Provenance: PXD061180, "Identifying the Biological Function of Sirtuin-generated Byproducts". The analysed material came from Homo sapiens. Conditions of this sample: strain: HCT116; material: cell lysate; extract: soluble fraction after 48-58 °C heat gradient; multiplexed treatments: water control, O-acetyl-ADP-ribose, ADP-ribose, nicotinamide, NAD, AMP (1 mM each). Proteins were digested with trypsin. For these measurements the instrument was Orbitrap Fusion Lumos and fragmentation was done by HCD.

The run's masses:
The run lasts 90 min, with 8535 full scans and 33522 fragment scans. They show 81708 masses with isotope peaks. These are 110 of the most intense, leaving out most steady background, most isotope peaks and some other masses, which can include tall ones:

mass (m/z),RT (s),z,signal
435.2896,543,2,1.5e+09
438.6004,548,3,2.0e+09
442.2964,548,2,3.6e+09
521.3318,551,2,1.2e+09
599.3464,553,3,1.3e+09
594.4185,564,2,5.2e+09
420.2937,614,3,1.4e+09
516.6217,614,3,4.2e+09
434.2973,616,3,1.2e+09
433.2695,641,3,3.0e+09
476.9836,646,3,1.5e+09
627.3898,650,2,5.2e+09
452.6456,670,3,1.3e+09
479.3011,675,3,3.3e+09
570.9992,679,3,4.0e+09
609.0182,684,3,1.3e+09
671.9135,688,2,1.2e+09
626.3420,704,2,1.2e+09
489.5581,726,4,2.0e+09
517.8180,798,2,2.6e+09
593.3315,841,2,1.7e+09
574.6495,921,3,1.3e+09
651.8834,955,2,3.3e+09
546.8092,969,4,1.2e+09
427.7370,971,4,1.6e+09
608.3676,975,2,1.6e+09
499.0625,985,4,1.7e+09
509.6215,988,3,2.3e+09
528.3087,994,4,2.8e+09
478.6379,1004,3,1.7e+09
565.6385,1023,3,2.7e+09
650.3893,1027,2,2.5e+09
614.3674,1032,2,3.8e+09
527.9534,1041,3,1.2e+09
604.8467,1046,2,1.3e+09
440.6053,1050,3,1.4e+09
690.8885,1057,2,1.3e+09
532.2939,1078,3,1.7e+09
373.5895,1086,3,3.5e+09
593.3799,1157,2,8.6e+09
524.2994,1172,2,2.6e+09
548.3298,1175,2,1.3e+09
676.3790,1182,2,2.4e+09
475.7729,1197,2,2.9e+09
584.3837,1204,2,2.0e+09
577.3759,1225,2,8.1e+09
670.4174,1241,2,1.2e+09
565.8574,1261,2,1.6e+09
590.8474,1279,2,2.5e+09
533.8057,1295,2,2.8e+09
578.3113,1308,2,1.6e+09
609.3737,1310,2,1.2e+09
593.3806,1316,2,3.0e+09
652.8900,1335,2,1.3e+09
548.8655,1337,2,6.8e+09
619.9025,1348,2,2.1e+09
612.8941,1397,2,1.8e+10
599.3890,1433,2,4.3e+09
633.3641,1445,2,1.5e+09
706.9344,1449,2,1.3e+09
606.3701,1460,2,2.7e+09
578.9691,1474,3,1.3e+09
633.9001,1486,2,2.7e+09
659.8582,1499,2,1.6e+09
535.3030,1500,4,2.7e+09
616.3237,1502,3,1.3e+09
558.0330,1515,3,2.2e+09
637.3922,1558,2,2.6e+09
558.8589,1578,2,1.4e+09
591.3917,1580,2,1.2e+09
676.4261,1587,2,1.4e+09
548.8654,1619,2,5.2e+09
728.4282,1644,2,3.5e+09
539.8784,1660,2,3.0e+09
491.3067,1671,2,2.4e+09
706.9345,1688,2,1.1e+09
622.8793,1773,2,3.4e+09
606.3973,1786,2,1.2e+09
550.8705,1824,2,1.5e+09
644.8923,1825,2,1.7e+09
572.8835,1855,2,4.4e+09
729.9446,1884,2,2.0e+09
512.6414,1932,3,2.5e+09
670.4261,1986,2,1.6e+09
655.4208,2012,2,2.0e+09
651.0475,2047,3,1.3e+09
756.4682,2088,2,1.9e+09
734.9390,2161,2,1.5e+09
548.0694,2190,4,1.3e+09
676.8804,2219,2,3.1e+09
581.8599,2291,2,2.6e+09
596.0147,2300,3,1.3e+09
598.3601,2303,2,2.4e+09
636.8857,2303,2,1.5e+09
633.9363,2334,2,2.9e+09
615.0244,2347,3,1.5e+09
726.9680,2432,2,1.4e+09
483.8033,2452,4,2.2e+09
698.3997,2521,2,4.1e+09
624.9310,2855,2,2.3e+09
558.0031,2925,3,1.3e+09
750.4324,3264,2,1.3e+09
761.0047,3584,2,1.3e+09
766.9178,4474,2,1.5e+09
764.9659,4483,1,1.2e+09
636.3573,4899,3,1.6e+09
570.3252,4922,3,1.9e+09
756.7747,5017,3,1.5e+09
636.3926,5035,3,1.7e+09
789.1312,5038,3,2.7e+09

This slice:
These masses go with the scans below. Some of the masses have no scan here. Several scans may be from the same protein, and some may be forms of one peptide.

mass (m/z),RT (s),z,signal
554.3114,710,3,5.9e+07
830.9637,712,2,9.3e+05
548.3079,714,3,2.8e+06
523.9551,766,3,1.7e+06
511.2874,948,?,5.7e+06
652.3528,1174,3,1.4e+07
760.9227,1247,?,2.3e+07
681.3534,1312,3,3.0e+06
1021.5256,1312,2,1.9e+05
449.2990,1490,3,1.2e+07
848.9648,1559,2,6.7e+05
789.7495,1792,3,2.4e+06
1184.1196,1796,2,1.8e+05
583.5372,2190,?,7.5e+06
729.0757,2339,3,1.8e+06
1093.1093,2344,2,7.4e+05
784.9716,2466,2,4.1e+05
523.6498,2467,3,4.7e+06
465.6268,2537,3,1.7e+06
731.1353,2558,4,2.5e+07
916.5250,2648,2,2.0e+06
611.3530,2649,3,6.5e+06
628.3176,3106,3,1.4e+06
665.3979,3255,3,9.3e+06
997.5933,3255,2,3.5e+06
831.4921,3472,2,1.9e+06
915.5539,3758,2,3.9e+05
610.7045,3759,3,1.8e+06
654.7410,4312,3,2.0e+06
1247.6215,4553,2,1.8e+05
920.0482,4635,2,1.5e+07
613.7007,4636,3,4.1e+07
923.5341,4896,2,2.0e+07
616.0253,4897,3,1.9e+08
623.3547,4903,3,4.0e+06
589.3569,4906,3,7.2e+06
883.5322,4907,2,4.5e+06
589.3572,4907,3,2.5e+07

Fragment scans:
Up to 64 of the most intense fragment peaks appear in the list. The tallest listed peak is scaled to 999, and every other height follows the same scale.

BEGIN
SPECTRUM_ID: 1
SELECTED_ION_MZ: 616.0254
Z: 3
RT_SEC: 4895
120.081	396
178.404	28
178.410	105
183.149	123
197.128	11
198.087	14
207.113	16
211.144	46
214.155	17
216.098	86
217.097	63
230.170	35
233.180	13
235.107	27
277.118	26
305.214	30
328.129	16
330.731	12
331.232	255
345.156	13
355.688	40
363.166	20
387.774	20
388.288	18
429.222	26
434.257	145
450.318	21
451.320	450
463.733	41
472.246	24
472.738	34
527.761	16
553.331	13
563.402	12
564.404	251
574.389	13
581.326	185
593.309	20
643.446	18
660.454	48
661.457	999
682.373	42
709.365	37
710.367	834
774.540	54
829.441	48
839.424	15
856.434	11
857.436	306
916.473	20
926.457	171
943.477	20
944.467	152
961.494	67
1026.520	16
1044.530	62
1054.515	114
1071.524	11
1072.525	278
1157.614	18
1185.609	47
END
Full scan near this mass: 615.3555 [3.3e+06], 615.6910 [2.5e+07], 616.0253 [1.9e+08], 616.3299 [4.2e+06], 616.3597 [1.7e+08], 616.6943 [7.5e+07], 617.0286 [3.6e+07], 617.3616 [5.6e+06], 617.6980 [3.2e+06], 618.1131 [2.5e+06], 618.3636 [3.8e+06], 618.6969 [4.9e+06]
Annotated peaks: imm(F) 120.081, LP-CO internal 183.149, SQ-H2O internal 198.087, FS-CO internal 207.113, LP internal 211.144, SQ internal 216.098, FS-H2O internal 217.097, FS internal 235.107, FE internal 277.118, whole tag 305.214, y3^2 331.232, FSQ-H2O internal 345.156, FSQ internal 363.166, y4^2 387.774, b1 434.257, y1 451.320, a2 553.331, y2 564.404, b2 581.326, y3-H2O 643.446, y3 661.457, a3 682.373, b3 710.367, y4 774.540, a4 829.441, b4-H2O 839.424, b4 857.436, a5 916.473, b5-H2O 926.457, b5 944.467, a6 1044.530, b6-H2O 1054.515, b6 1072.525, a7 1157.614, b7 1185.609
Proposed peptide: (+304.21)-EFEFSQLPLK(+304.21)
Estimated probability: 99%

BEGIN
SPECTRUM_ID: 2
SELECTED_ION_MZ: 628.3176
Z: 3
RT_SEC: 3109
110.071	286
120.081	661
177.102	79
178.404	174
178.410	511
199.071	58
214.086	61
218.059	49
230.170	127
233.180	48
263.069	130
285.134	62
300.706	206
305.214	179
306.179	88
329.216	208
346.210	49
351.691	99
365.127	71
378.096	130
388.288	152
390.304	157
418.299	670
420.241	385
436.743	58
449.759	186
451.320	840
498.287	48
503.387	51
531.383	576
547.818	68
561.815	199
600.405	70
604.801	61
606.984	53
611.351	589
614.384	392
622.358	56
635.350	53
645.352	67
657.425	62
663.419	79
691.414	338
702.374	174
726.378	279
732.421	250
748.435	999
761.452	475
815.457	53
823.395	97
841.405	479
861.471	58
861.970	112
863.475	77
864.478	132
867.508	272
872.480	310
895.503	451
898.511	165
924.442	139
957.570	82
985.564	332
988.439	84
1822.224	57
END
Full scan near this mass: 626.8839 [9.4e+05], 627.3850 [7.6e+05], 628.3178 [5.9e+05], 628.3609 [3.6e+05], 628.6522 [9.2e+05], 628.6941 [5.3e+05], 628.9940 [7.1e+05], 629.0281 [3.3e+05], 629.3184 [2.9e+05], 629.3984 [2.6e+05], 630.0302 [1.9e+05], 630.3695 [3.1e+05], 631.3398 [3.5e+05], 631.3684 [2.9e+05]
Annotated peaks: imm(F) 120.081, C(+57.02)G internal 218.059, M(+15.99)D internal 263.069, whole tag 305.214, y2^2 306.179, C(+57.02)GF internal 365.127, M(+15.99)DD internal 378.096, a1 390.304, b1 418.299, y1 451.320, a2 503.387, b2 531.383, precursor-CH4SO^3 606.984, y2 611.351, a3 663.419, b3 691.414, y3 726.378, b4 748.435, y4-H2O 823.395, y4 841.405, a5 867.508, b5 895.503, y5-CH4SO 924.442, y5 988.439
Proposed peptide: (+304.21)-LIC(+57.02)GFM(+15.99)DDC(+57.02)K(+304.21)
Estimated probability: 99%

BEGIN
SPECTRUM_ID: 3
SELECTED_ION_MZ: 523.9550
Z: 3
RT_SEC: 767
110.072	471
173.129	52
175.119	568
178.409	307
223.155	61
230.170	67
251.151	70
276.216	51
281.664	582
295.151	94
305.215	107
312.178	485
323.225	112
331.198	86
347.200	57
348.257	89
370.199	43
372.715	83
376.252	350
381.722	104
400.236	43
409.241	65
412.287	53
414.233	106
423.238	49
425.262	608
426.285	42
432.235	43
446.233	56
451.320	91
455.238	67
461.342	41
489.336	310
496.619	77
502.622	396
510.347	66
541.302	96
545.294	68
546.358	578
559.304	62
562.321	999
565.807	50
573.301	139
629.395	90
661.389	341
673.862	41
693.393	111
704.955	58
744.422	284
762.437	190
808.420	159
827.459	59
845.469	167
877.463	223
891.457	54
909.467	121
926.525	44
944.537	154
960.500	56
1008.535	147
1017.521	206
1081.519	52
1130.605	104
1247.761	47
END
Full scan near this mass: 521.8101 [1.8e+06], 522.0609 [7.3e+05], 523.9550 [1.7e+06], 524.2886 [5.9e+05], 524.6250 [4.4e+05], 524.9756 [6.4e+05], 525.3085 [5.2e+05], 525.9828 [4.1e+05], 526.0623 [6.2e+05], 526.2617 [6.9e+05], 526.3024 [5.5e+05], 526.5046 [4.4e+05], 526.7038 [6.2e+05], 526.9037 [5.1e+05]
Annotated peaks: imm(H) 110.072, y1 175.119, HI-CO internal 223.155, HI internal 251.151, y4^2 281.664, y2-NH3 295.151, whole tag 305.215, y2 312.178, y5^2 331.198, a1 348.257, y6-H2O^2 372.715, b1 376.252, y6^2 381.722, y3 425.262, a2 461.342, b2 489.336, precursor-CH4SO^3 502.622, y4-NH3 545.294, b3 546.358, y4 562.321, b8^2 573.301, b4-CH4SO 629.395, y5 661.389, b4 693.393, y6-H2O 744.422, y6 762.437, b5 808.420, b6-CH4SO 845.469, y7 877.463, b6-H2O 891.457, b6 909.467, b7-CH4SO 944.537, y8-CH4SO 960.500, b7 1008.535, y9-CH4SO 1017.521, y9 1081.519, y10-CH4SO 1130.605
Proposed peptide: (+304.21)-ALGM(+15.99)DTVHIHR
Estimated probability: 99%

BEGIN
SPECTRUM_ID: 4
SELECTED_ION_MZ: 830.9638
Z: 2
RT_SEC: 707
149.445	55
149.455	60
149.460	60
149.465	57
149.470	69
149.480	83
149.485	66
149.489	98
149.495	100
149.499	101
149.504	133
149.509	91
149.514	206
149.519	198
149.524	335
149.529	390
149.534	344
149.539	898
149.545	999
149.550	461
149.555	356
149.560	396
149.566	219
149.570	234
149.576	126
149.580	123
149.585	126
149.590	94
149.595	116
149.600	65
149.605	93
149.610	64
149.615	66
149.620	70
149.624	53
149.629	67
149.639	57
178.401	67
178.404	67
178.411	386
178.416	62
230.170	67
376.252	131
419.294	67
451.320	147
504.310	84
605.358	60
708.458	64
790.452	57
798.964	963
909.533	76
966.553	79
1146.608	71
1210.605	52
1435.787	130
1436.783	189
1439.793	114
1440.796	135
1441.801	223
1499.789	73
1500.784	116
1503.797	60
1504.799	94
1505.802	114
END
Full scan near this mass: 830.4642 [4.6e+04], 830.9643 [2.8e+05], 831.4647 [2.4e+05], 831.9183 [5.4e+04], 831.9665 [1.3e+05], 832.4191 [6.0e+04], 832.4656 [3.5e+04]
Annotated peaks: b1 376.252, y1 451.320, b2 504.310, b3 605.358, y4 708.458, precursor-CH4SO^2 798.964, y6 909.533, b9-CH4SO 1146.608, b9 1210.605
Proposed peptide: (+304.21)-AQTM(+15.99)SNSGIK(+304.21)
Estimated probability: 90%

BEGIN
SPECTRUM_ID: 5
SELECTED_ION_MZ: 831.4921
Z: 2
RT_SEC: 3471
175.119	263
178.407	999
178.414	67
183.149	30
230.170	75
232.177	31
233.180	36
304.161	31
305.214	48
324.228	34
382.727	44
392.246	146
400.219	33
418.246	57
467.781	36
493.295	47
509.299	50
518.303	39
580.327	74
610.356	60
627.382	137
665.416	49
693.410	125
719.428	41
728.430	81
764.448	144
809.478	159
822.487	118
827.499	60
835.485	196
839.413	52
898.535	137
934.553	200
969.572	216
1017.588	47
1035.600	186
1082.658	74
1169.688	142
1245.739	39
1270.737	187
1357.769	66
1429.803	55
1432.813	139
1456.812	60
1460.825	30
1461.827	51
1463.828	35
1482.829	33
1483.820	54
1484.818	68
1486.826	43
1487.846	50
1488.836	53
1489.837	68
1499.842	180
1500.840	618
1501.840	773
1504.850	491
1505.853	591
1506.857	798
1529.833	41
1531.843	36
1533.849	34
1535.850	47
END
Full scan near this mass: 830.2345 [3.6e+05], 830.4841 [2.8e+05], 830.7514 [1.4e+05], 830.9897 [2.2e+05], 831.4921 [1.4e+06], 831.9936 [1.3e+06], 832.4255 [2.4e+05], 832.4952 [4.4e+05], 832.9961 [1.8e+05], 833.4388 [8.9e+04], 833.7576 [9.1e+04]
Annotated peaks: y1 175.119, y2 304.161, whole tag 305.214, PII internal 324.228, b1 392.246, y3-NH3 400.219, b2 493.295, b3 580.327, y5-NH3 610.356, y5 627.382, a4 665.416, b4 693.410, y6 728.430, b5 764.448, precursor-H2O^2 822.487, y7 827.499, b6 835.485, y8 898.535, b7 934.553, y9 969.572, b8-H2O 1017.588, b8 1035.600, y10 1082.658, y11 1169.688, b10 1245.739, y12 1270.737
Proposed peptide: (+304.21)-STSLAAVTPIIER
Estimated probability: 99%

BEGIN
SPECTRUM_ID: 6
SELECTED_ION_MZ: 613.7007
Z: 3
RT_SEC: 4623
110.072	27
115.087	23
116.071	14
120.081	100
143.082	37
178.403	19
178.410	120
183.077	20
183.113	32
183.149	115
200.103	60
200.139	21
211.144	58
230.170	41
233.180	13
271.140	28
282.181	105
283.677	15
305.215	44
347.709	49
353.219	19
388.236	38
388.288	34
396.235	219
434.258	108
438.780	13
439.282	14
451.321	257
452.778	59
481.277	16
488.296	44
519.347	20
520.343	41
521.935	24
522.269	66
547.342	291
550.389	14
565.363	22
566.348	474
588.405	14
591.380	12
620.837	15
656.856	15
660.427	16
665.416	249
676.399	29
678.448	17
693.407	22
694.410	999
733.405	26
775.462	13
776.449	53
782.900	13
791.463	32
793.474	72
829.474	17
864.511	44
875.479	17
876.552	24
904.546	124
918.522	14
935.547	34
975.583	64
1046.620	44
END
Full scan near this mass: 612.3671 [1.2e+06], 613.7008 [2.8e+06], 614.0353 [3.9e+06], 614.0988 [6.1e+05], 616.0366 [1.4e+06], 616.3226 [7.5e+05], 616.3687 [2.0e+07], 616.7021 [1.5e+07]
Annotated peaks: AA-CO internal 115.087, imm(F) 120.081, AA internal 143.082, PI-CO internal 183.149, AQ internal 200.103, PI internal 211.144, AAQ internal 271.140, PIA internal 282.181, y2^2 283.677, whole tag 305.215, PIAA internal 353.219, y4-H2O^2 388.236, b1 434.258, y1 451.321, PIAAQ internal 481.277, a2 519.347, b2 547.342, y2 566.348, y3 665.416, b3-H2O 676.399, b3 694.410, y4-H2O 775.462, y4-NH3 776.449, b4 791.463, y4 793.474, y5 864.511, a5 876.552, b5 904.546, y6-NH3 918.522, y6 935.547, b6 975.583, b7 1046.620
Proposed peptide: (+304.21)-ELFPIAAQVDK(+304.21)
Estimated probability: 99%

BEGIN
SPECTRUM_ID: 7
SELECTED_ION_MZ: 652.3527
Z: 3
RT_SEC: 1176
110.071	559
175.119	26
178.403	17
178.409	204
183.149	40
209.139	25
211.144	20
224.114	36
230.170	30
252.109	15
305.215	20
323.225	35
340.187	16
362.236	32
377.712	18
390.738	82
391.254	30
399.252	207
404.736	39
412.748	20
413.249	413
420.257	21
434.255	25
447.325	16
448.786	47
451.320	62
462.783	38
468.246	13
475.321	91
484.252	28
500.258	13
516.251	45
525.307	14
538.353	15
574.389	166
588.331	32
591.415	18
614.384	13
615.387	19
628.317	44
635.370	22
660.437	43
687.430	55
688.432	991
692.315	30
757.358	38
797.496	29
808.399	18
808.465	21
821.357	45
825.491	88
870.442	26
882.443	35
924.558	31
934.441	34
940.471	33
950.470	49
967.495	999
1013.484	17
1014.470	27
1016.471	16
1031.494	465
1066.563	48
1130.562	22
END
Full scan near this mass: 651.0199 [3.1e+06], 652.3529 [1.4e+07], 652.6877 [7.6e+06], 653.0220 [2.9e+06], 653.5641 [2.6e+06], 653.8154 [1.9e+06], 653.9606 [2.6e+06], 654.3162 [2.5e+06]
Annotated peaks: imm(H) 110.071, y1 175.119, PL-CO internal 183.149, PL internal 211.144, NH-CO internal 224.114, NH internal 252.109, whole tag 305.215, PLE internal 340.187, b1 362.236, b5-NH3^2 404.736, b5^2 413.249, a2 447.325, b6^2 462.783, PLEQ internal 468.246, b2 475.321, y8-CH4SO^2 484.252, y4-CH4SO 500.258, y8^2 516.251, b3 574.389, y5-CH4SO 628.317, a4 660.437, b4 688.432, y5 692.315, y6-CH4SO 757.358, a5 797.496, b5-NH3 808.465, y6 821.357, b5 825.491, y7-CH4SO 870.442, b6 924.558, y7 934.441, y8-CH4SO 967.495, y8-H2O 1013.484, y8-NH3 1014.470, y8 1031.494, y9-CH4SO 1066.563, y9 1130.562
Proposed peptide: (+304.21)-GLVNHVPLEQM(+15.99)QNR
Estimated probability: 99%

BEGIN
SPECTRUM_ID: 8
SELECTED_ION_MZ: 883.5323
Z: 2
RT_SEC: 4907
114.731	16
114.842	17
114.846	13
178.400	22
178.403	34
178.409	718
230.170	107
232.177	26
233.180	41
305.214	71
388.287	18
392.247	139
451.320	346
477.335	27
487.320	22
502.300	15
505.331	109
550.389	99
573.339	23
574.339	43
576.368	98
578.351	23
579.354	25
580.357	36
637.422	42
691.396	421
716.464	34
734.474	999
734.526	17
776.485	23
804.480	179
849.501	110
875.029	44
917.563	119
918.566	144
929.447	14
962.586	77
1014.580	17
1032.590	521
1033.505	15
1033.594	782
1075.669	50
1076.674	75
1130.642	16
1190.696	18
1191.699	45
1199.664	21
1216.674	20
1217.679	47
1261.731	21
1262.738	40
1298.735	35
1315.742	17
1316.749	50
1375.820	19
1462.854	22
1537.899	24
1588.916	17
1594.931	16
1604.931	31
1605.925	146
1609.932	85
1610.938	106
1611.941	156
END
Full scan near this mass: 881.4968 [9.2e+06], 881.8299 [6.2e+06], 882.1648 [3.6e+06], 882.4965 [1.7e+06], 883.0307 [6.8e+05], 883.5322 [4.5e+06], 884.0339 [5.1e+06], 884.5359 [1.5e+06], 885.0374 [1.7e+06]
Annotated peaks: whole tag 305.214, b1 392.247, y1 451.320, a2 477.335, b2-H2O 487.320, b2 505.331, y2 550.389, b3 576.368, y3 637.422, b4 691.396, y4-H2O 716.464, y4 734.474, a5 776.485, b5 804.480, y5 849.501, b6 917.563, y6 962.586, b7-H2O 1014.580, b7 1032.590, y7 1075.669, y8 1190.696, b9 1216.674, y9 1261.731, b10 1315.742
Proposed peptide: (+304.21)-SLADILDPSVK(+304.21)
Estimated probability: 99%

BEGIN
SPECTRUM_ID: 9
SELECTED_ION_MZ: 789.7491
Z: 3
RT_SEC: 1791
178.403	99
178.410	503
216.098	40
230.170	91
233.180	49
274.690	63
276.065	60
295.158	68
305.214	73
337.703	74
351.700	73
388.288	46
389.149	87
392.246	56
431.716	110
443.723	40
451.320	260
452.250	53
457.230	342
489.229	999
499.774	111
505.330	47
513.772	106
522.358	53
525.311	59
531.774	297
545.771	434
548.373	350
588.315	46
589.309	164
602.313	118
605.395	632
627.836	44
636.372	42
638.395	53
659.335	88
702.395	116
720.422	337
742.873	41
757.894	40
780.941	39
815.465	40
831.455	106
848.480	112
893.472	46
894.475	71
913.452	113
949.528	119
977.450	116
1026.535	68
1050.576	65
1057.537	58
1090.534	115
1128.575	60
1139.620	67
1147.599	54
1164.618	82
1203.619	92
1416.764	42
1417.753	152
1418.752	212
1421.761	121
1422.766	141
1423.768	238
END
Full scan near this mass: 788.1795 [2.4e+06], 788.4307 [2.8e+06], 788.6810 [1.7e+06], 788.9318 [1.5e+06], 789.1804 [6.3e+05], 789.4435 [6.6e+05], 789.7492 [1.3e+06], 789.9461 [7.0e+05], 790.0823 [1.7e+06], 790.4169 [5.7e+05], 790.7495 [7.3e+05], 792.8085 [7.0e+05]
Annotated peaks: NT internal 216.098, y2^2 274.690, C(+57.02)D internal 276.065, b2^2 295.158, whole tag 305.214, b3^2 351.700, IC(+57.02)D internal 389.149, b4^2 431.716, y1 451.320, b1 452.250, b5^2 489.229, b2-CH4SO 525.311, b6^2 545.771, y2 548.373, b2 589.309, b7^2 602.313, y3 605.395, b3-CH4SO 638.395, b8^2 659.335, b3 702.395, y4 720.422, y5-NH3 831.455, y5 848.480, b5-CH4SO 913.452, y6 949.528, b5 977.450, b6-CH4SO 1026.535, y7 1050.576, b6 1090.534, b7-CH4SO 1139.620, y8-NH3 1147.599, y8 1164.618, b7 1203.619
Proposed peptide: (+304.21)-M(+15.99)HIC(+57.02)DIINTTQDGPK(+304.21)
Estimated probability: 99%

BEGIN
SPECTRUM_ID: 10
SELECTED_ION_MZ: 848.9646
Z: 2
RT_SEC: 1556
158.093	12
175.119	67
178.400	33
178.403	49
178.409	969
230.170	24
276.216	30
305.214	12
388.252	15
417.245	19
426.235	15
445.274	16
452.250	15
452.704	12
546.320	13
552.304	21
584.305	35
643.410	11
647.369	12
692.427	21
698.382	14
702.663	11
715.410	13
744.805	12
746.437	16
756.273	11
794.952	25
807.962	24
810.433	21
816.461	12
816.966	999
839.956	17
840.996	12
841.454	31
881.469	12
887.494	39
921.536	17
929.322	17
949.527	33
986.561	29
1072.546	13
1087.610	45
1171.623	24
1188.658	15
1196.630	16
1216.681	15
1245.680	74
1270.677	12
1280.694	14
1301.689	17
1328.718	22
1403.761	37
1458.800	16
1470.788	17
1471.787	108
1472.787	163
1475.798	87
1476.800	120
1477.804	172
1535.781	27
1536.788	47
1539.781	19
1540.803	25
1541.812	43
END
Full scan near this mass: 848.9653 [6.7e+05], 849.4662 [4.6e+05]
Annotated peaks: y1-NH3 158.093, y1 175.119, whole tag 305.214, y3 417.245, b2-CH4SO 445.274, b1 452.250, b3-CH4SO 546.320, b4-CH4SO 647.369, y6-NH3 698.382, y6 715.410, b5-CH4SO 746.437, b5 810.433, y7 816.461, precursor-CH4SO^2 816.966, precursor-H2O^2 839.956, b6 881.469, y8 887.494, y9 986.561, y10 1087.610, y11-NH3 1171.623, y11 1188.658, b10-CH4SO 1216.681, y12 1245.680, b10 1280.694
Proposed peptide: (+304.21)-M(+15.99)GTTVATNALLER
Estimated probability: 90%

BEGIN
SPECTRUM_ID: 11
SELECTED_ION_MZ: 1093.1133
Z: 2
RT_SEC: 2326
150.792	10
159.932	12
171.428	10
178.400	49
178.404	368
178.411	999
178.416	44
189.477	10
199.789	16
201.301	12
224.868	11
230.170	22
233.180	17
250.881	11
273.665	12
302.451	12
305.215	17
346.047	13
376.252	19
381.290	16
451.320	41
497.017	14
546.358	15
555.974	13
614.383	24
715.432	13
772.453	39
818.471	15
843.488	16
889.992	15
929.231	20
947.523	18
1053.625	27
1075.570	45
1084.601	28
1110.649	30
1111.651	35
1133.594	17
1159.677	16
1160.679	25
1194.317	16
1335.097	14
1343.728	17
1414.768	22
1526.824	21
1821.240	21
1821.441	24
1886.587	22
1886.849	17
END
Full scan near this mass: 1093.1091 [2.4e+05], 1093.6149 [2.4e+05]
Annotated peaks: whole tag 305.215, b1 376.252, y1 451.320, b3 546.358, y2 614.383, y3 715.432, y4 772.453, b7 818.471, y5 843.488, y7 1053.625, b9 1075.570, precursor-NH3^2 1084.601, y8 1110.649, y8 isotope 1111.651
Proposed peptide: (+304.21)-AGLGGGTQEGPLAGTYK(+304.21)
Estimated probability: 90%

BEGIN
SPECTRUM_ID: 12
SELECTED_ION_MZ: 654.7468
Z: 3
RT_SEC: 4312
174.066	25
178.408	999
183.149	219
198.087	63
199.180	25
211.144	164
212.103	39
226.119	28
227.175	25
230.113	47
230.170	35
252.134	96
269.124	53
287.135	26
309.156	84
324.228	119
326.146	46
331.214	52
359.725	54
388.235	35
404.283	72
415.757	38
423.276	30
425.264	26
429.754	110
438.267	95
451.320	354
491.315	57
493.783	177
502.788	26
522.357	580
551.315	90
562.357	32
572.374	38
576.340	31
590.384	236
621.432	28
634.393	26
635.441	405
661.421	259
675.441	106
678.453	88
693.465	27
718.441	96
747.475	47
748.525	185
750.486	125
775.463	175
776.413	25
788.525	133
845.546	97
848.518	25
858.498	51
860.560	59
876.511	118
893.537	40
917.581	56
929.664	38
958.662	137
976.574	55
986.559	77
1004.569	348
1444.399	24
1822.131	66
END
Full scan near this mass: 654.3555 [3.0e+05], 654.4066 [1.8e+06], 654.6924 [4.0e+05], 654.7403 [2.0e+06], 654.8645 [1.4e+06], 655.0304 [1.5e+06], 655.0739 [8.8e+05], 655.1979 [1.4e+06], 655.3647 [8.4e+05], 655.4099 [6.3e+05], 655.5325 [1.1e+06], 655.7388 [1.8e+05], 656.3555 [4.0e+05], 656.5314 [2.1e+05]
Annotated peaks: PL-CO internal 183.149, LL-CO internal 199.180, PL internal 211.144, TQ-H2O internal 212.103, QP internal 226.119, LL internal 227.175, TQ internal 230.113, GTQ-H2O internal 269.124, GTQ internal 287.135, PLL internal 324.228, b1 404.283, y1 451.320, b2 491.315, y2 522.357, b3-H2O 572.374, b3 590.384, y3 635.441, b4 661.421, b5 718.441, y4 748.525, b6 775.463, a7 848.518, b7-H2O 858.498, b7 876.511, y6 958.662, a8 976.574, b8-H2O 986.559, b8 1004.569
Proposed peptide: (+304.21)-VSVAGGTQPLLLAK(+304.21)
Estimated probability: 99%

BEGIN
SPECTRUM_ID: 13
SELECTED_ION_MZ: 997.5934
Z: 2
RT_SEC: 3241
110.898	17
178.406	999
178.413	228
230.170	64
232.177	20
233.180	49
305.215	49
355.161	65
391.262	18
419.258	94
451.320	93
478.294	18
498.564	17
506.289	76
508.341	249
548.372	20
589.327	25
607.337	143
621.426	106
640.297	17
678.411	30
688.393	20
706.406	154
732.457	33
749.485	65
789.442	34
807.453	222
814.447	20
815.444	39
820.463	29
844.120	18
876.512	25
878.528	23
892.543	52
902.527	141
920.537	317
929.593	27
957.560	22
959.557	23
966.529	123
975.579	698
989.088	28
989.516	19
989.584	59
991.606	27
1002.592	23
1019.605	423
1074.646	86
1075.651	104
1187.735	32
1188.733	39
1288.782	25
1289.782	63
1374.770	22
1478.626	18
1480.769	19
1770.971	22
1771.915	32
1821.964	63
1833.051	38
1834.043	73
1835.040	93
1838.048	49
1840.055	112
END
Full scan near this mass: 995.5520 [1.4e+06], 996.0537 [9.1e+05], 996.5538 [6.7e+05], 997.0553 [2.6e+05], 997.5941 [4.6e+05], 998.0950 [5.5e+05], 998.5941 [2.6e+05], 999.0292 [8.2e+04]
Annotated peaks: whole tag 305.215, PEQ internal 355.161, a1 391.262, b1 419.258, y1 451.320, a2 478.294, b2 506.289, y2 508.341, b3-H2O 589.327, b3 607.337, y3 621.426, a4 678.411, b4-H2O 688.393, b4 706.406, y4-NH3 732.457, y4 749.485, b5-H2O 789.442, b5 807.453, y5 878.528, a6 892.543, b6-H2O 902.527, b6 920.537, y6-H2O 957.560, y6 975.579, precursor-NH3^2 989.088, precursor-NH3^2 isotope 989.584, a7 991.606, b7 1019.605, y7 1074.646, y7 isotope 1075.651, y8 1187.735, y8 isotope 1188.733, y9 1288.782
Proposed peptide: (+304.21)-NSTVTLVPEQIGK(+304.21)
Estimated probability: 99%

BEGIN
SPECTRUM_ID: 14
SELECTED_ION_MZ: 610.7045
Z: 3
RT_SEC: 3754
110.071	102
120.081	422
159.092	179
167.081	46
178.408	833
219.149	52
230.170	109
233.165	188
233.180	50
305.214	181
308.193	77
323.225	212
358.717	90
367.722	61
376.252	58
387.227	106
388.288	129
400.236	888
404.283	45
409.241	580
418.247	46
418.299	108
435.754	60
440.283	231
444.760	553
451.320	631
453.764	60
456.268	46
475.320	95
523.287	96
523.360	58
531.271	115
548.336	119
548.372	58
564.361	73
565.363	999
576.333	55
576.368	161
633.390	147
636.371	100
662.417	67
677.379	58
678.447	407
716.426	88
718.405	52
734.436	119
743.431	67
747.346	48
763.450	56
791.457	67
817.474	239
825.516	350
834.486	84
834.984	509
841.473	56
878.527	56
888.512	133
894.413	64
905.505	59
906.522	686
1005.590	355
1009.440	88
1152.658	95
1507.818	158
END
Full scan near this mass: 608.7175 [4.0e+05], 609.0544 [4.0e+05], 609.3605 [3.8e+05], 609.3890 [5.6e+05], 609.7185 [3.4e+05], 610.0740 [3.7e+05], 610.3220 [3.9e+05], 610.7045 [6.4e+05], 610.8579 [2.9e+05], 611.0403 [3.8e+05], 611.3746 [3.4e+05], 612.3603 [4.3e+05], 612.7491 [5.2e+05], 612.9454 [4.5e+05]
Annotated peaks: imm(F) 120.081, whole tag 305.214, b1 418.299, y1 451.320, b2 475.320, y2-NH3 548.336, a3 548.372, y2 565.363, b3 576.368, b4 633.390, y3 678.447, b5-H2O 716.426, b5 734.436, b6-H2O 817.474, y4 825.516, a7 878.527, b7-H2O 888.512, b7 906.522, b8 1005.590, b9 1152.658
Proposed peptide: (+304.21)-LGTGTTAVFINK(+304.21)
Estimated probability: 99%

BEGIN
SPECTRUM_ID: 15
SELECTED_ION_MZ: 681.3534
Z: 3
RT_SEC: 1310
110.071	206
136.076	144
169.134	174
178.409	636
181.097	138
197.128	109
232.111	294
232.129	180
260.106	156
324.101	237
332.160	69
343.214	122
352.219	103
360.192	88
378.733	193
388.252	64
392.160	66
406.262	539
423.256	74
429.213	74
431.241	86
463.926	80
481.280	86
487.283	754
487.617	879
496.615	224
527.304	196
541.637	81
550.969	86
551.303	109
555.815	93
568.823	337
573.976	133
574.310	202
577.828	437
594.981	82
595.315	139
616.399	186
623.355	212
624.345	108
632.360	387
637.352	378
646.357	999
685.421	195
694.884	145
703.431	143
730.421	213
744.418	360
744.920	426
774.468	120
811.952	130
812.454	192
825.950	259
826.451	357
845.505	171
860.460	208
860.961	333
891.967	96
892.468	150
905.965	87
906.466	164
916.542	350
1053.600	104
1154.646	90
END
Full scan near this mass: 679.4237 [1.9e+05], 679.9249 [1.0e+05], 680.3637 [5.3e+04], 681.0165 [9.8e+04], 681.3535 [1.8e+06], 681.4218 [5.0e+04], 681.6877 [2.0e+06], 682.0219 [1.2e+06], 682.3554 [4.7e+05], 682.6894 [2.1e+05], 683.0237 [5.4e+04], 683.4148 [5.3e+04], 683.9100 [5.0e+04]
Annotated peaks: imm(H) 110.071, imm(Y) 136.076, y2 232.129, PVY internal 360.192, y3 392.160, b1 406.262, b8^2 527.304, b9-H2O^2 568.823, b9^2 577.828, b3 616.399, b10-H2O^2 637.352, b10^2 646.357, b4-H2O 685.421, b11^2 694.884, b4 703.431, b12^2 744.418, b12^2 isotope 744.920, b5 774.468, b13^2 825.950, b13^2 isotope 826.451, b6 845.505, b14^2 905.965, b14^2 isotope 906.466, b7 916.542, b8 1053.600, b9 1154.646
Proposed peptide: (+304.21)-TPLSAAAHTHPVYC(+57.02)VN
Estimated probability: 99%

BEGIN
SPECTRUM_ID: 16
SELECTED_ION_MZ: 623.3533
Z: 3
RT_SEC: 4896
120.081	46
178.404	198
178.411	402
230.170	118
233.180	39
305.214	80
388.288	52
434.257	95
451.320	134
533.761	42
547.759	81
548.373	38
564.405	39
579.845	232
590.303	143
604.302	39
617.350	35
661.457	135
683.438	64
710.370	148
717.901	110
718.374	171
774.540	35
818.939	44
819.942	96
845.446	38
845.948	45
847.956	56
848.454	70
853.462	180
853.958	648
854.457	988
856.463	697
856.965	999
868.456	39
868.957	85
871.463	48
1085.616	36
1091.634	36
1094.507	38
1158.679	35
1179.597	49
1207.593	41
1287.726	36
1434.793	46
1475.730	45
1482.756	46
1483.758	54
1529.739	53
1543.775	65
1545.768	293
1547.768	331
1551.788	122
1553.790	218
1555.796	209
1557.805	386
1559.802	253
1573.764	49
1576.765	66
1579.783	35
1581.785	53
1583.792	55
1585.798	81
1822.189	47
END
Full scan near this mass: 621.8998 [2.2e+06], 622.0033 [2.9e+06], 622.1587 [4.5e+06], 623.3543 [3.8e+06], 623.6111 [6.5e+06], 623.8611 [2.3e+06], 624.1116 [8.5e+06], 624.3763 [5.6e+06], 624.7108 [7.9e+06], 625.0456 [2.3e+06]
Annotated peaks: none
Proposed peptide: unidentified

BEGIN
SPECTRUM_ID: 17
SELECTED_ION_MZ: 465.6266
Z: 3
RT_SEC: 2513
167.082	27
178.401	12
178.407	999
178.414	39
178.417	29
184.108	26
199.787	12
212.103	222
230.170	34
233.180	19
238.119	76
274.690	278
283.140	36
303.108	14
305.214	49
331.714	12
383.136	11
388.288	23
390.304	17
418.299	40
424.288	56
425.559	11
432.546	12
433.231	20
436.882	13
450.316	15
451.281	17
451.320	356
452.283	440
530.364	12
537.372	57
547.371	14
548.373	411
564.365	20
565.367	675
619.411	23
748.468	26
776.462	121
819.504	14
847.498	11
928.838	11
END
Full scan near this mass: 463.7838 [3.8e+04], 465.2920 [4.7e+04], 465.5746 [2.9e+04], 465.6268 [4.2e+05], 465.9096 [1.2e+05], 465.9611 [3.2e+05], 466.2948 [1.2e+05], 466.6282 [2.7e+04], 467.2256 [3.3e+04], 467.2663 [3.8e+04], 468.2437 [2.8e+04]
Annotated peaks: PN-CO internal 184.108, PN internal 212.103, y2^2 274.690, PNA internal 283.140, whole tag 305.214, a1 424.288, y1 451.320, b1 452.283, y2-H2O 530.364, a2 537.372, y2 548.373, b2 565.367, y3 619.411, a4 748.468, b4 776.462, a5 819.504, b5 847.498
Proposed peptide: (+304.21)-FLPNAPK(+304.21)
Estimated probability: 98%

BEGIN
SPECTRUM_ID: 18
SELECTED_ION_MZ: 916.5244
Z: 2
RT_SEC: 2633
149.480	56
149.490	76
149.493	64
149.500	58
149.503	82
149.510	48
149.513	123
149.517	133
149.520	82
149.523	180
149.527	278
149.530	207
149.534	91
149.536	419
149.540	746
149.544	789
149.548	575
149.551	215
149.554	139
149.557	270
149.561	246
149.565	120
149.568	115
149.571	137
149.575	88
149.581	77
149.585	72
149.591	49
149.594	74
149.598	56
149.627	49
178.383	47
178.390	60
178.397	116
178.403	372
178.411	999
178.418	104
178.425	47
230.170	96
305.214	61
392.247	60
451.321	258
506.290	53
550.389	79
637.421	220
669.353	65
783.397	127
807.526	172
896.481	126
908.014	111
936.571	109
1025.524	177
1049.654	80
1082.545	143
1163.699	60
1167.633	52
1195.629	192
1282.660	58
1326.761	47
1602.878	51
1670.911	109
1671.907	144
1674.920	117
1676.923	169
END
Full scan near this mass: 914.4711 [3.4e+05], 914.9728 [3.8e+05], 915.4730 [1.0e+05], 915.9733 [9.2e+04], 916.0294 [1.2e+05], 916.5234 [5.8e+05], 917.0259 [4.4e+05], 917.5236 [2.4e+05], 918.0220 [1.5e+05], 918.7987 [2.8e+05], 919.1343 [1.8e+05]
Annotated peaks: whole tag 305.214, b1 392.247, y1 451.321, b2 506.290, y2 550.389, y3 637.421, b3 669.353, b4 783.397, y5 807.526, b5 896.481, precursor-NH3^2 908.014, y6 936.571, b6 1025.524, y7 1049.654, b7 1082.545, y8 1163.699, a8 1167.633, b8 1195.629, b9 1282.660, y9 1326.761
Proposed peptide: (+304.21)-SNYNLEGISVK(+304.21)
Estimated probability: 99%

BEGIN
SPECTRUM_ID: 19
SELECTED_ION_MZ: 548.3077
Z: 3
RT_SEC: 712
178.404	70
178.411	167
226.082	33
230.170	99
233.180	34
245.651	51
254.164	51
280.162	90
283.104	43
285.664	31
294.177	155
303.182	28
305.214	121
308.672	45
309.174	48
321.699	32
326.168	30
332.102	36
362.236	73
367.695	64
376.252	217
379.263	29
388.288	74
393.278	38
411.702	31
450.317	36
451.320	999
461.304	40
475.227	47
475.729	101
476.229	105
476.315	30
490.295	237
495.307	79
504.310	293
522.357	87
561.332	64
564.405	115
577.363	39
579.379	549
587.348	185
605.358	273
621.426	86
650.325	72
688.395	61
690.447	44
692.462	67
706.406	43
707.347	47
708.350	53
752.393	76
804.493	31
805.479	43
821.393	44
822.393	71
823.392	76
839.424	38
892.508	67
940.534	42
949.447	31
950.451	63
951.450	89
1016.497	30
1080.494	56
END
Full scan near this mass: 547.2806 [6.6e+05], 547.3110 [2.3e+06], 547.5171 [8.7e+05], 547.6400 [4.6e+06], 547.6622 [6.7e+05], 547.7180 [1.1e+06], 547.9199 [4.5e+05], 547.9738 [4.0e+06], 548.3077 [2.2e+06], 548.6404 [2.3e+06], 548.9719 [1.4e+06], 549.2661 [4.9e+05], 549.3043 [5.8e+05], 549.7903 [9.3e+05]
Compared with scan 4, this peptide measures about 18.01 Da lighter. Shared peaks include that scan's b1, b2, b3 and y1. Moved by the same mass: scan 4's y4 to 690.447.
Annotated peaks: whole tag 305.214, b1 376.252, y1 451.320, a2 476.315, b2 504.310, y2 564.405, a3 577.363, b3-H2O 587.348, b3 605.358, y3 621.426, b4-CH4SO 688.395, y4 690.447, b4 752.393, y5 804.493, b5-NH3 822.393, b5 839.424
Proposed peptide: (+304.21)-AQTM(+15.99)SNS(-18.01)GIK(+304.21)
Estimated probability: 85%

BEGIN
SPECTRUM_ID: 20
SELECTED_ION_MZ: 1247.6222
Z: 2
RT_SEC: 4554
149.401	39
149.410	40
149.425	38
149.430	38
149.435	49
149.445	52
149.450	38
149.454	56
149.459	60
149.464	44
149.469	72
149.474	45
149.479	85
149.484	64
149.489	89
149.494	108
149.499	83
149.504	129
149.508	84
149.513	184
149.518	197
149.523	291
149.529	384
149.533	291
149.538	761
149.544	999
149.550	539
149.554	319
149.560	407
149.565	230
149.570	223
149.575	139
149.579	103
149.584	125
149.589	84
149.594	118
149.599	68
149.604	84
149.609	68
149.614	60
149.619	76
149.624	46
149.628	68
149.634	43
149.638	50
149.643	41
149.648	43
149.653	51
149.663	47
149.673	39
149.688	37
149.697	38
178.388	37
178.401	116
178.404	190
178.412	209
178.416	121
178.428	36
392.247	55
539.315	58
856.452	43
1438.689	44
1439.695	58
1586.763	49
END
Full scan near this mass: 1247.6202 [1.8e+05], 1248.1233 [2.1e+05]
Annotated peaks: b1 392.247, b2 539.315, y8 856.452, y14 1438.689, y14 isotope 1439.695
Proposed peptide: (+304.21)-SFPC(+57.02)IFGPGENQPLSPEASR
Estimated probability: 55%

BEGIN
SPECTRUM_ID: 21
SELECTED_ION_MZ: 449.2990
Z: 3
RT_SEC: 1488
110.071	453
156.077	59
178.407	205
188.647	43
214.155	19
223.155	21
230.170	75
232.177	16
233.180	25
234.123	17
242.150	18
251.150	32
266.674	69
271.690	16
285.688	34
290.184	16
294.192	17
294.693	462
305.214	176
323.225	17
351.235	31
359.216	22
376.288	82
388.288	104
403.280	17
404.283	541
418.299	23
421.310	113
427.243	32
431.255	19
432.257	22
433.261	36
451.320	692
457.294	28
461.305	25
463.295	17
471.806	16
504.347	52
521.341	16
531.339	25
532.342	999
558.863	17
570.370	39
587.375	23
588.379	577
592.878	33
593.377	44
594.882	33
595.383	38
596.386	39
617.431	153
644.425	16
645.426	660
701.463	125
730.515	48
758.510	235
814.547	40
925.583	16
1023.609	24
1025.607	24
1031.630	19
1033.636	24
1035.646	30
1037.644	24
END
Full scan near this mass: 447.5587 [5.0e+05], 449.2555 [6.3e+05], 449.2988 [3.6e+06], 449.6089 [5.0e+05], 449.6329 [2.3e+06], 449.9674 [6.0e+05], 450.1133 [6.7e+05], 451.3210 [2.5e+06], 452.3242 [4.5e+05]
Annotated peaks: imm(H) 110.071, IH-CO internal 223.155, AGI internal 242.150, IH internal 251.150, y2^2 294.693, whole tag 305.214, y3^2 351.235, a1 376.288, b1 404.283, y1 451.320, y6-NH3^2 463.295, y6^2 471.806, a3 504.347, b3 532.342, y2-H2O 570.370, y2 588.379, a4 617.431, b4 645.426, y3 701.463, a5 730.515, b5 758.510, y4 814.547, y6-NH3 925.583
Proposed peptide: (+304.21)-VAGIIHK(+304.21)
Estimated probability: 95%

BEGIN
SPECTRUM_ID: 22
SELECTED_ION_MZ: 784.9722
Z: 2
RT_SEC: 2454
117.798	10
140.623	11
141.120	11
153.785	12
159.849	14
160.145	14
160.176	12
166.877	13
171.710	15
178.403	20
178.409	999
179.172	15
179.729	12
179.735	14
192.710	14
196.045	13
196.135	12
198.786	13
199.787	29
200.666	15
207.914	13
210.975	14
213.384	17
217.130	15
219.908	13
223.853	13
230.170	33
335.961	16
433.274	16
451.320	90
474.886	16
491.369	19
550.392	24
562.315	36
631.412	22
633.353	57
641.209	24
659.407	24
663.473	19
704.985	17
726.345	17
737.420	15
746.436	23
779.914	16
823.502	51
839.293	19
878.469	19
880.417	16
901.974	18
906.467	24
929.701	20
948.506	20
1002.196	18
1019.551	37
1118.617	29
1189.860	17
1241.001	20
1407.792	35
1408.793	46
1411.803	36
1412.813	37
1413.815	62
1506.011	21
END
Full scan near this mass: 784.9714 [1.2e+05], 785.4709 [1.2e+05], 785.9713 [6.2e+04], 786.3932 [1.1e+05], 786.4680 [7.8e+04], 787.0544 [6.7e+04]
Annotated peaks: b1 433.274, y1 451.320, y2 550.392, b2 562.315, b3 633.353, y3 663.473, b4 746.436, y4 823.502, a5 878.469, b5 906.467, b6 1019.551, b7 1118.617
Proposed peptide: (+304.21)-QEAIC(+57.02)LVK(+304.21)
Estimated probability: 99%

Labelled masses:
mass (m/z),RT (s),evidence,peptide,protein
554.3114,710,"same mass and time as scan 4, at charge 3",(+304.21)-AQTM(+15.99)SNSGIK(+304.21),AIMP1
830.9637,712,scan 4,(+304.21)-AQTM(+15.99)SNSGIK(+304.21),AIMP1
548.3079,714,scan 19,(+304.21)-AQTM(+15.99)SNS(-18.01)GIK(+304.21),AIMP1
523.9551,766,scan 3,(+304.21)-ALGM(+15.99)DTVHIHR,OPLAH
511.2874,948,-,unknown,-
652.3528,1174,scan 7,(+304.21)-GLVNHVPLEQM(+15.99)QNR,AIMP1
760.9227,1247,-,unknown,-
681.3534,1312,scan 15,(+304.21)-TPLSAAAHTHPVYC(+57.02)VN,DYNC1I2 (or a close relative)
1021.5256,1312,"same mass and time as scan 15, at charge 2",(+304.21)-TPLSAAAHTHPVYC(+57.02)VN,DYNC1I2 (or a close relative)
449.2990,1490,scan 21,(+304.21)-VAGIIHK(+304.21),ASH1L
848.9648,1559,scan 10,(+304.21)-M(+15.99)GTTVATNALLER,OPLAH
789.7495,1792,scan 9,(+304.21)-M(+15.99)HIC(+57.02)DIINTTQDGPK(+304.21),TOM1L1
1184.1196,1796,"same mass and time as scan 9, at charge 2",(+304.21)-M(+15.99)HIC(+57.02)DIINTTQDGPK(+304.21),TOM1L1
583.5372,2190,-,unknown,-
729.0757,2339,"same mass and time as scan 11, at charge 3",(+304.21)-AGLGGGTQEGPLAGTYK(+304.21),SHROOM2
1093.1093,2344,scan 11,(+304.21)-AGLGGGTQEGPLAGTYK(+304.21),SHROOM2
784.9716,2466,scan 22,(+304.21)-QEAIC(+57.02)LVK(+304.21),SHROOM2
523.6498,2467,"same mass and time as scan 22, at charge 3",(+304.21)-QEAIC(+57.02)LVK(+304.21),SHROOM2
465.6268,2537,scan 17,(+304.21)-FLPNAPK(+304.21),DDX1
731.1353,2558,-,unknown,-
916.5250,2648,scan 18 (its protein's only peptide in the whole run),(+304.21)-SNYNLEGISVK(+304.21),EML3 (rests on one peptide)
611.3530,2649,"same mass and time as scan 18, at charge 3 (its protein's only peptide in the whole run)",(+304.21)-SNYNLEGISVK(+304.21),EML3 (rests on one peptide)
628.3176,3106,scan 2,(+304.21)-LIC(+57.02)GFM(+15.99)DDC(+57.02)K(+304.21),GLG1
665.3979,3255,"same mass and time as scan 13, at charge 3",(+304.21)-NSTVTLVPEQIGK(+304.21),TOM1L1
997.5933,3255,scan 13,(+304.21)-NSTVTLVPEQIGK(+304.21),TOM1L1
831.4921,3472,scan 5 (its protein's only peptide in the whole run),(+304.21)-STSLAAVTPIIER,UFSP2 (rests on one peptide)
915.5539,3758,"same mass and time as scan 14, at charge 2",(+304.21)-LGTGTTAVFINK(+304.21),ASH1L
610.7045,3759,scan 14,(+304.21)-LGTGTTAVFINK(+304.21),ASH1L
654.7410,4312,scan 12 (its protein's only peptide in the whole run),(+304.21)-VSVAGGTQPLLLAK(+304.21),ZFHX4 (rests on one peptide)
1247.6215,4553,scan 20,(+304.21)-SFPC(+57.02)IFGPGENQPLSPEASR (uncertain),"OPLAH, if the peptide is right"
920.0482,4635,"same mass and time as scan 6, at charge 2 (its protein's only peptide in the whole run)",(+304.21)-ELFPIAAQVDK(+304.21),ACADS (rests on one peptide)
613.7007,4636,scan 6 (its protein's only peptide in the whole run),(+304.21)-ELFPIAAQVDK(+304.21),ACADS (rests on one peptide)
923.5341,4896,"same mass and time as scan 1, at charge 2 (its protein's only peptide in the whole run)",(+304.21)-EFEFSQLPLK(+304.21),SRPRB (rests on one peptide)
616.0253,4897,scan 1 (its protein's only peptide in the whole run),(+304.21)-EFEFSQLPLK(+304.21),SRPRB (rests on one peptide)
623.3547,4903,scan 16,unknown,-
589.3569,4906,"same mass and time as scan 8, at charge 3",(+304.21)-SLADILDPSVK(+304.21),SHROOM2
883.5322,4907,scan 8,(+304.21)-SLADILDPSVK(+304.21),SHROOM2
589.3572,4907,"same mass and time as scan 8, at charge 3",(+304.21)-SLADILDPSVK(+304.21),SHROOM2

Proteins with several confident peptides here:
- Scans 3 and 10: 2 peptides of 5-oxoprolinase (OPLAH, O14841). These scans cover residues 79-91 and 502-512 of its 1288 residues. Scan 20 may belong here too.
- Scans 4, 7 and 19: 2 peptides of Aminoacyl tRNA synthase complex-interacting multifunctional protein 1 (AIMP1, Q12904). These scans cover residues 192-205 and 303-312 of its 312 residues.
- Scans 8, 11 and 22: 3 peptides of Protein Shroom2 (SHROOM2, Q13796). These scans cover residues 87-94, 665-681 and 1329-1339 of its 1616 residues.
- Scans 9 and 13: 2 peptides of TOM1-like protein 1 (TOM1L1, O75674). These scans cover residues 36-50 and 192-204 of its 476 residues.
- Scans 14 and 21: 2 peptides of Histone-lysine N-methyltransferase ASH1L (ASH1L, Q9NR48). These scans cover residues 262-268 and 308-319 of its 2969 residues.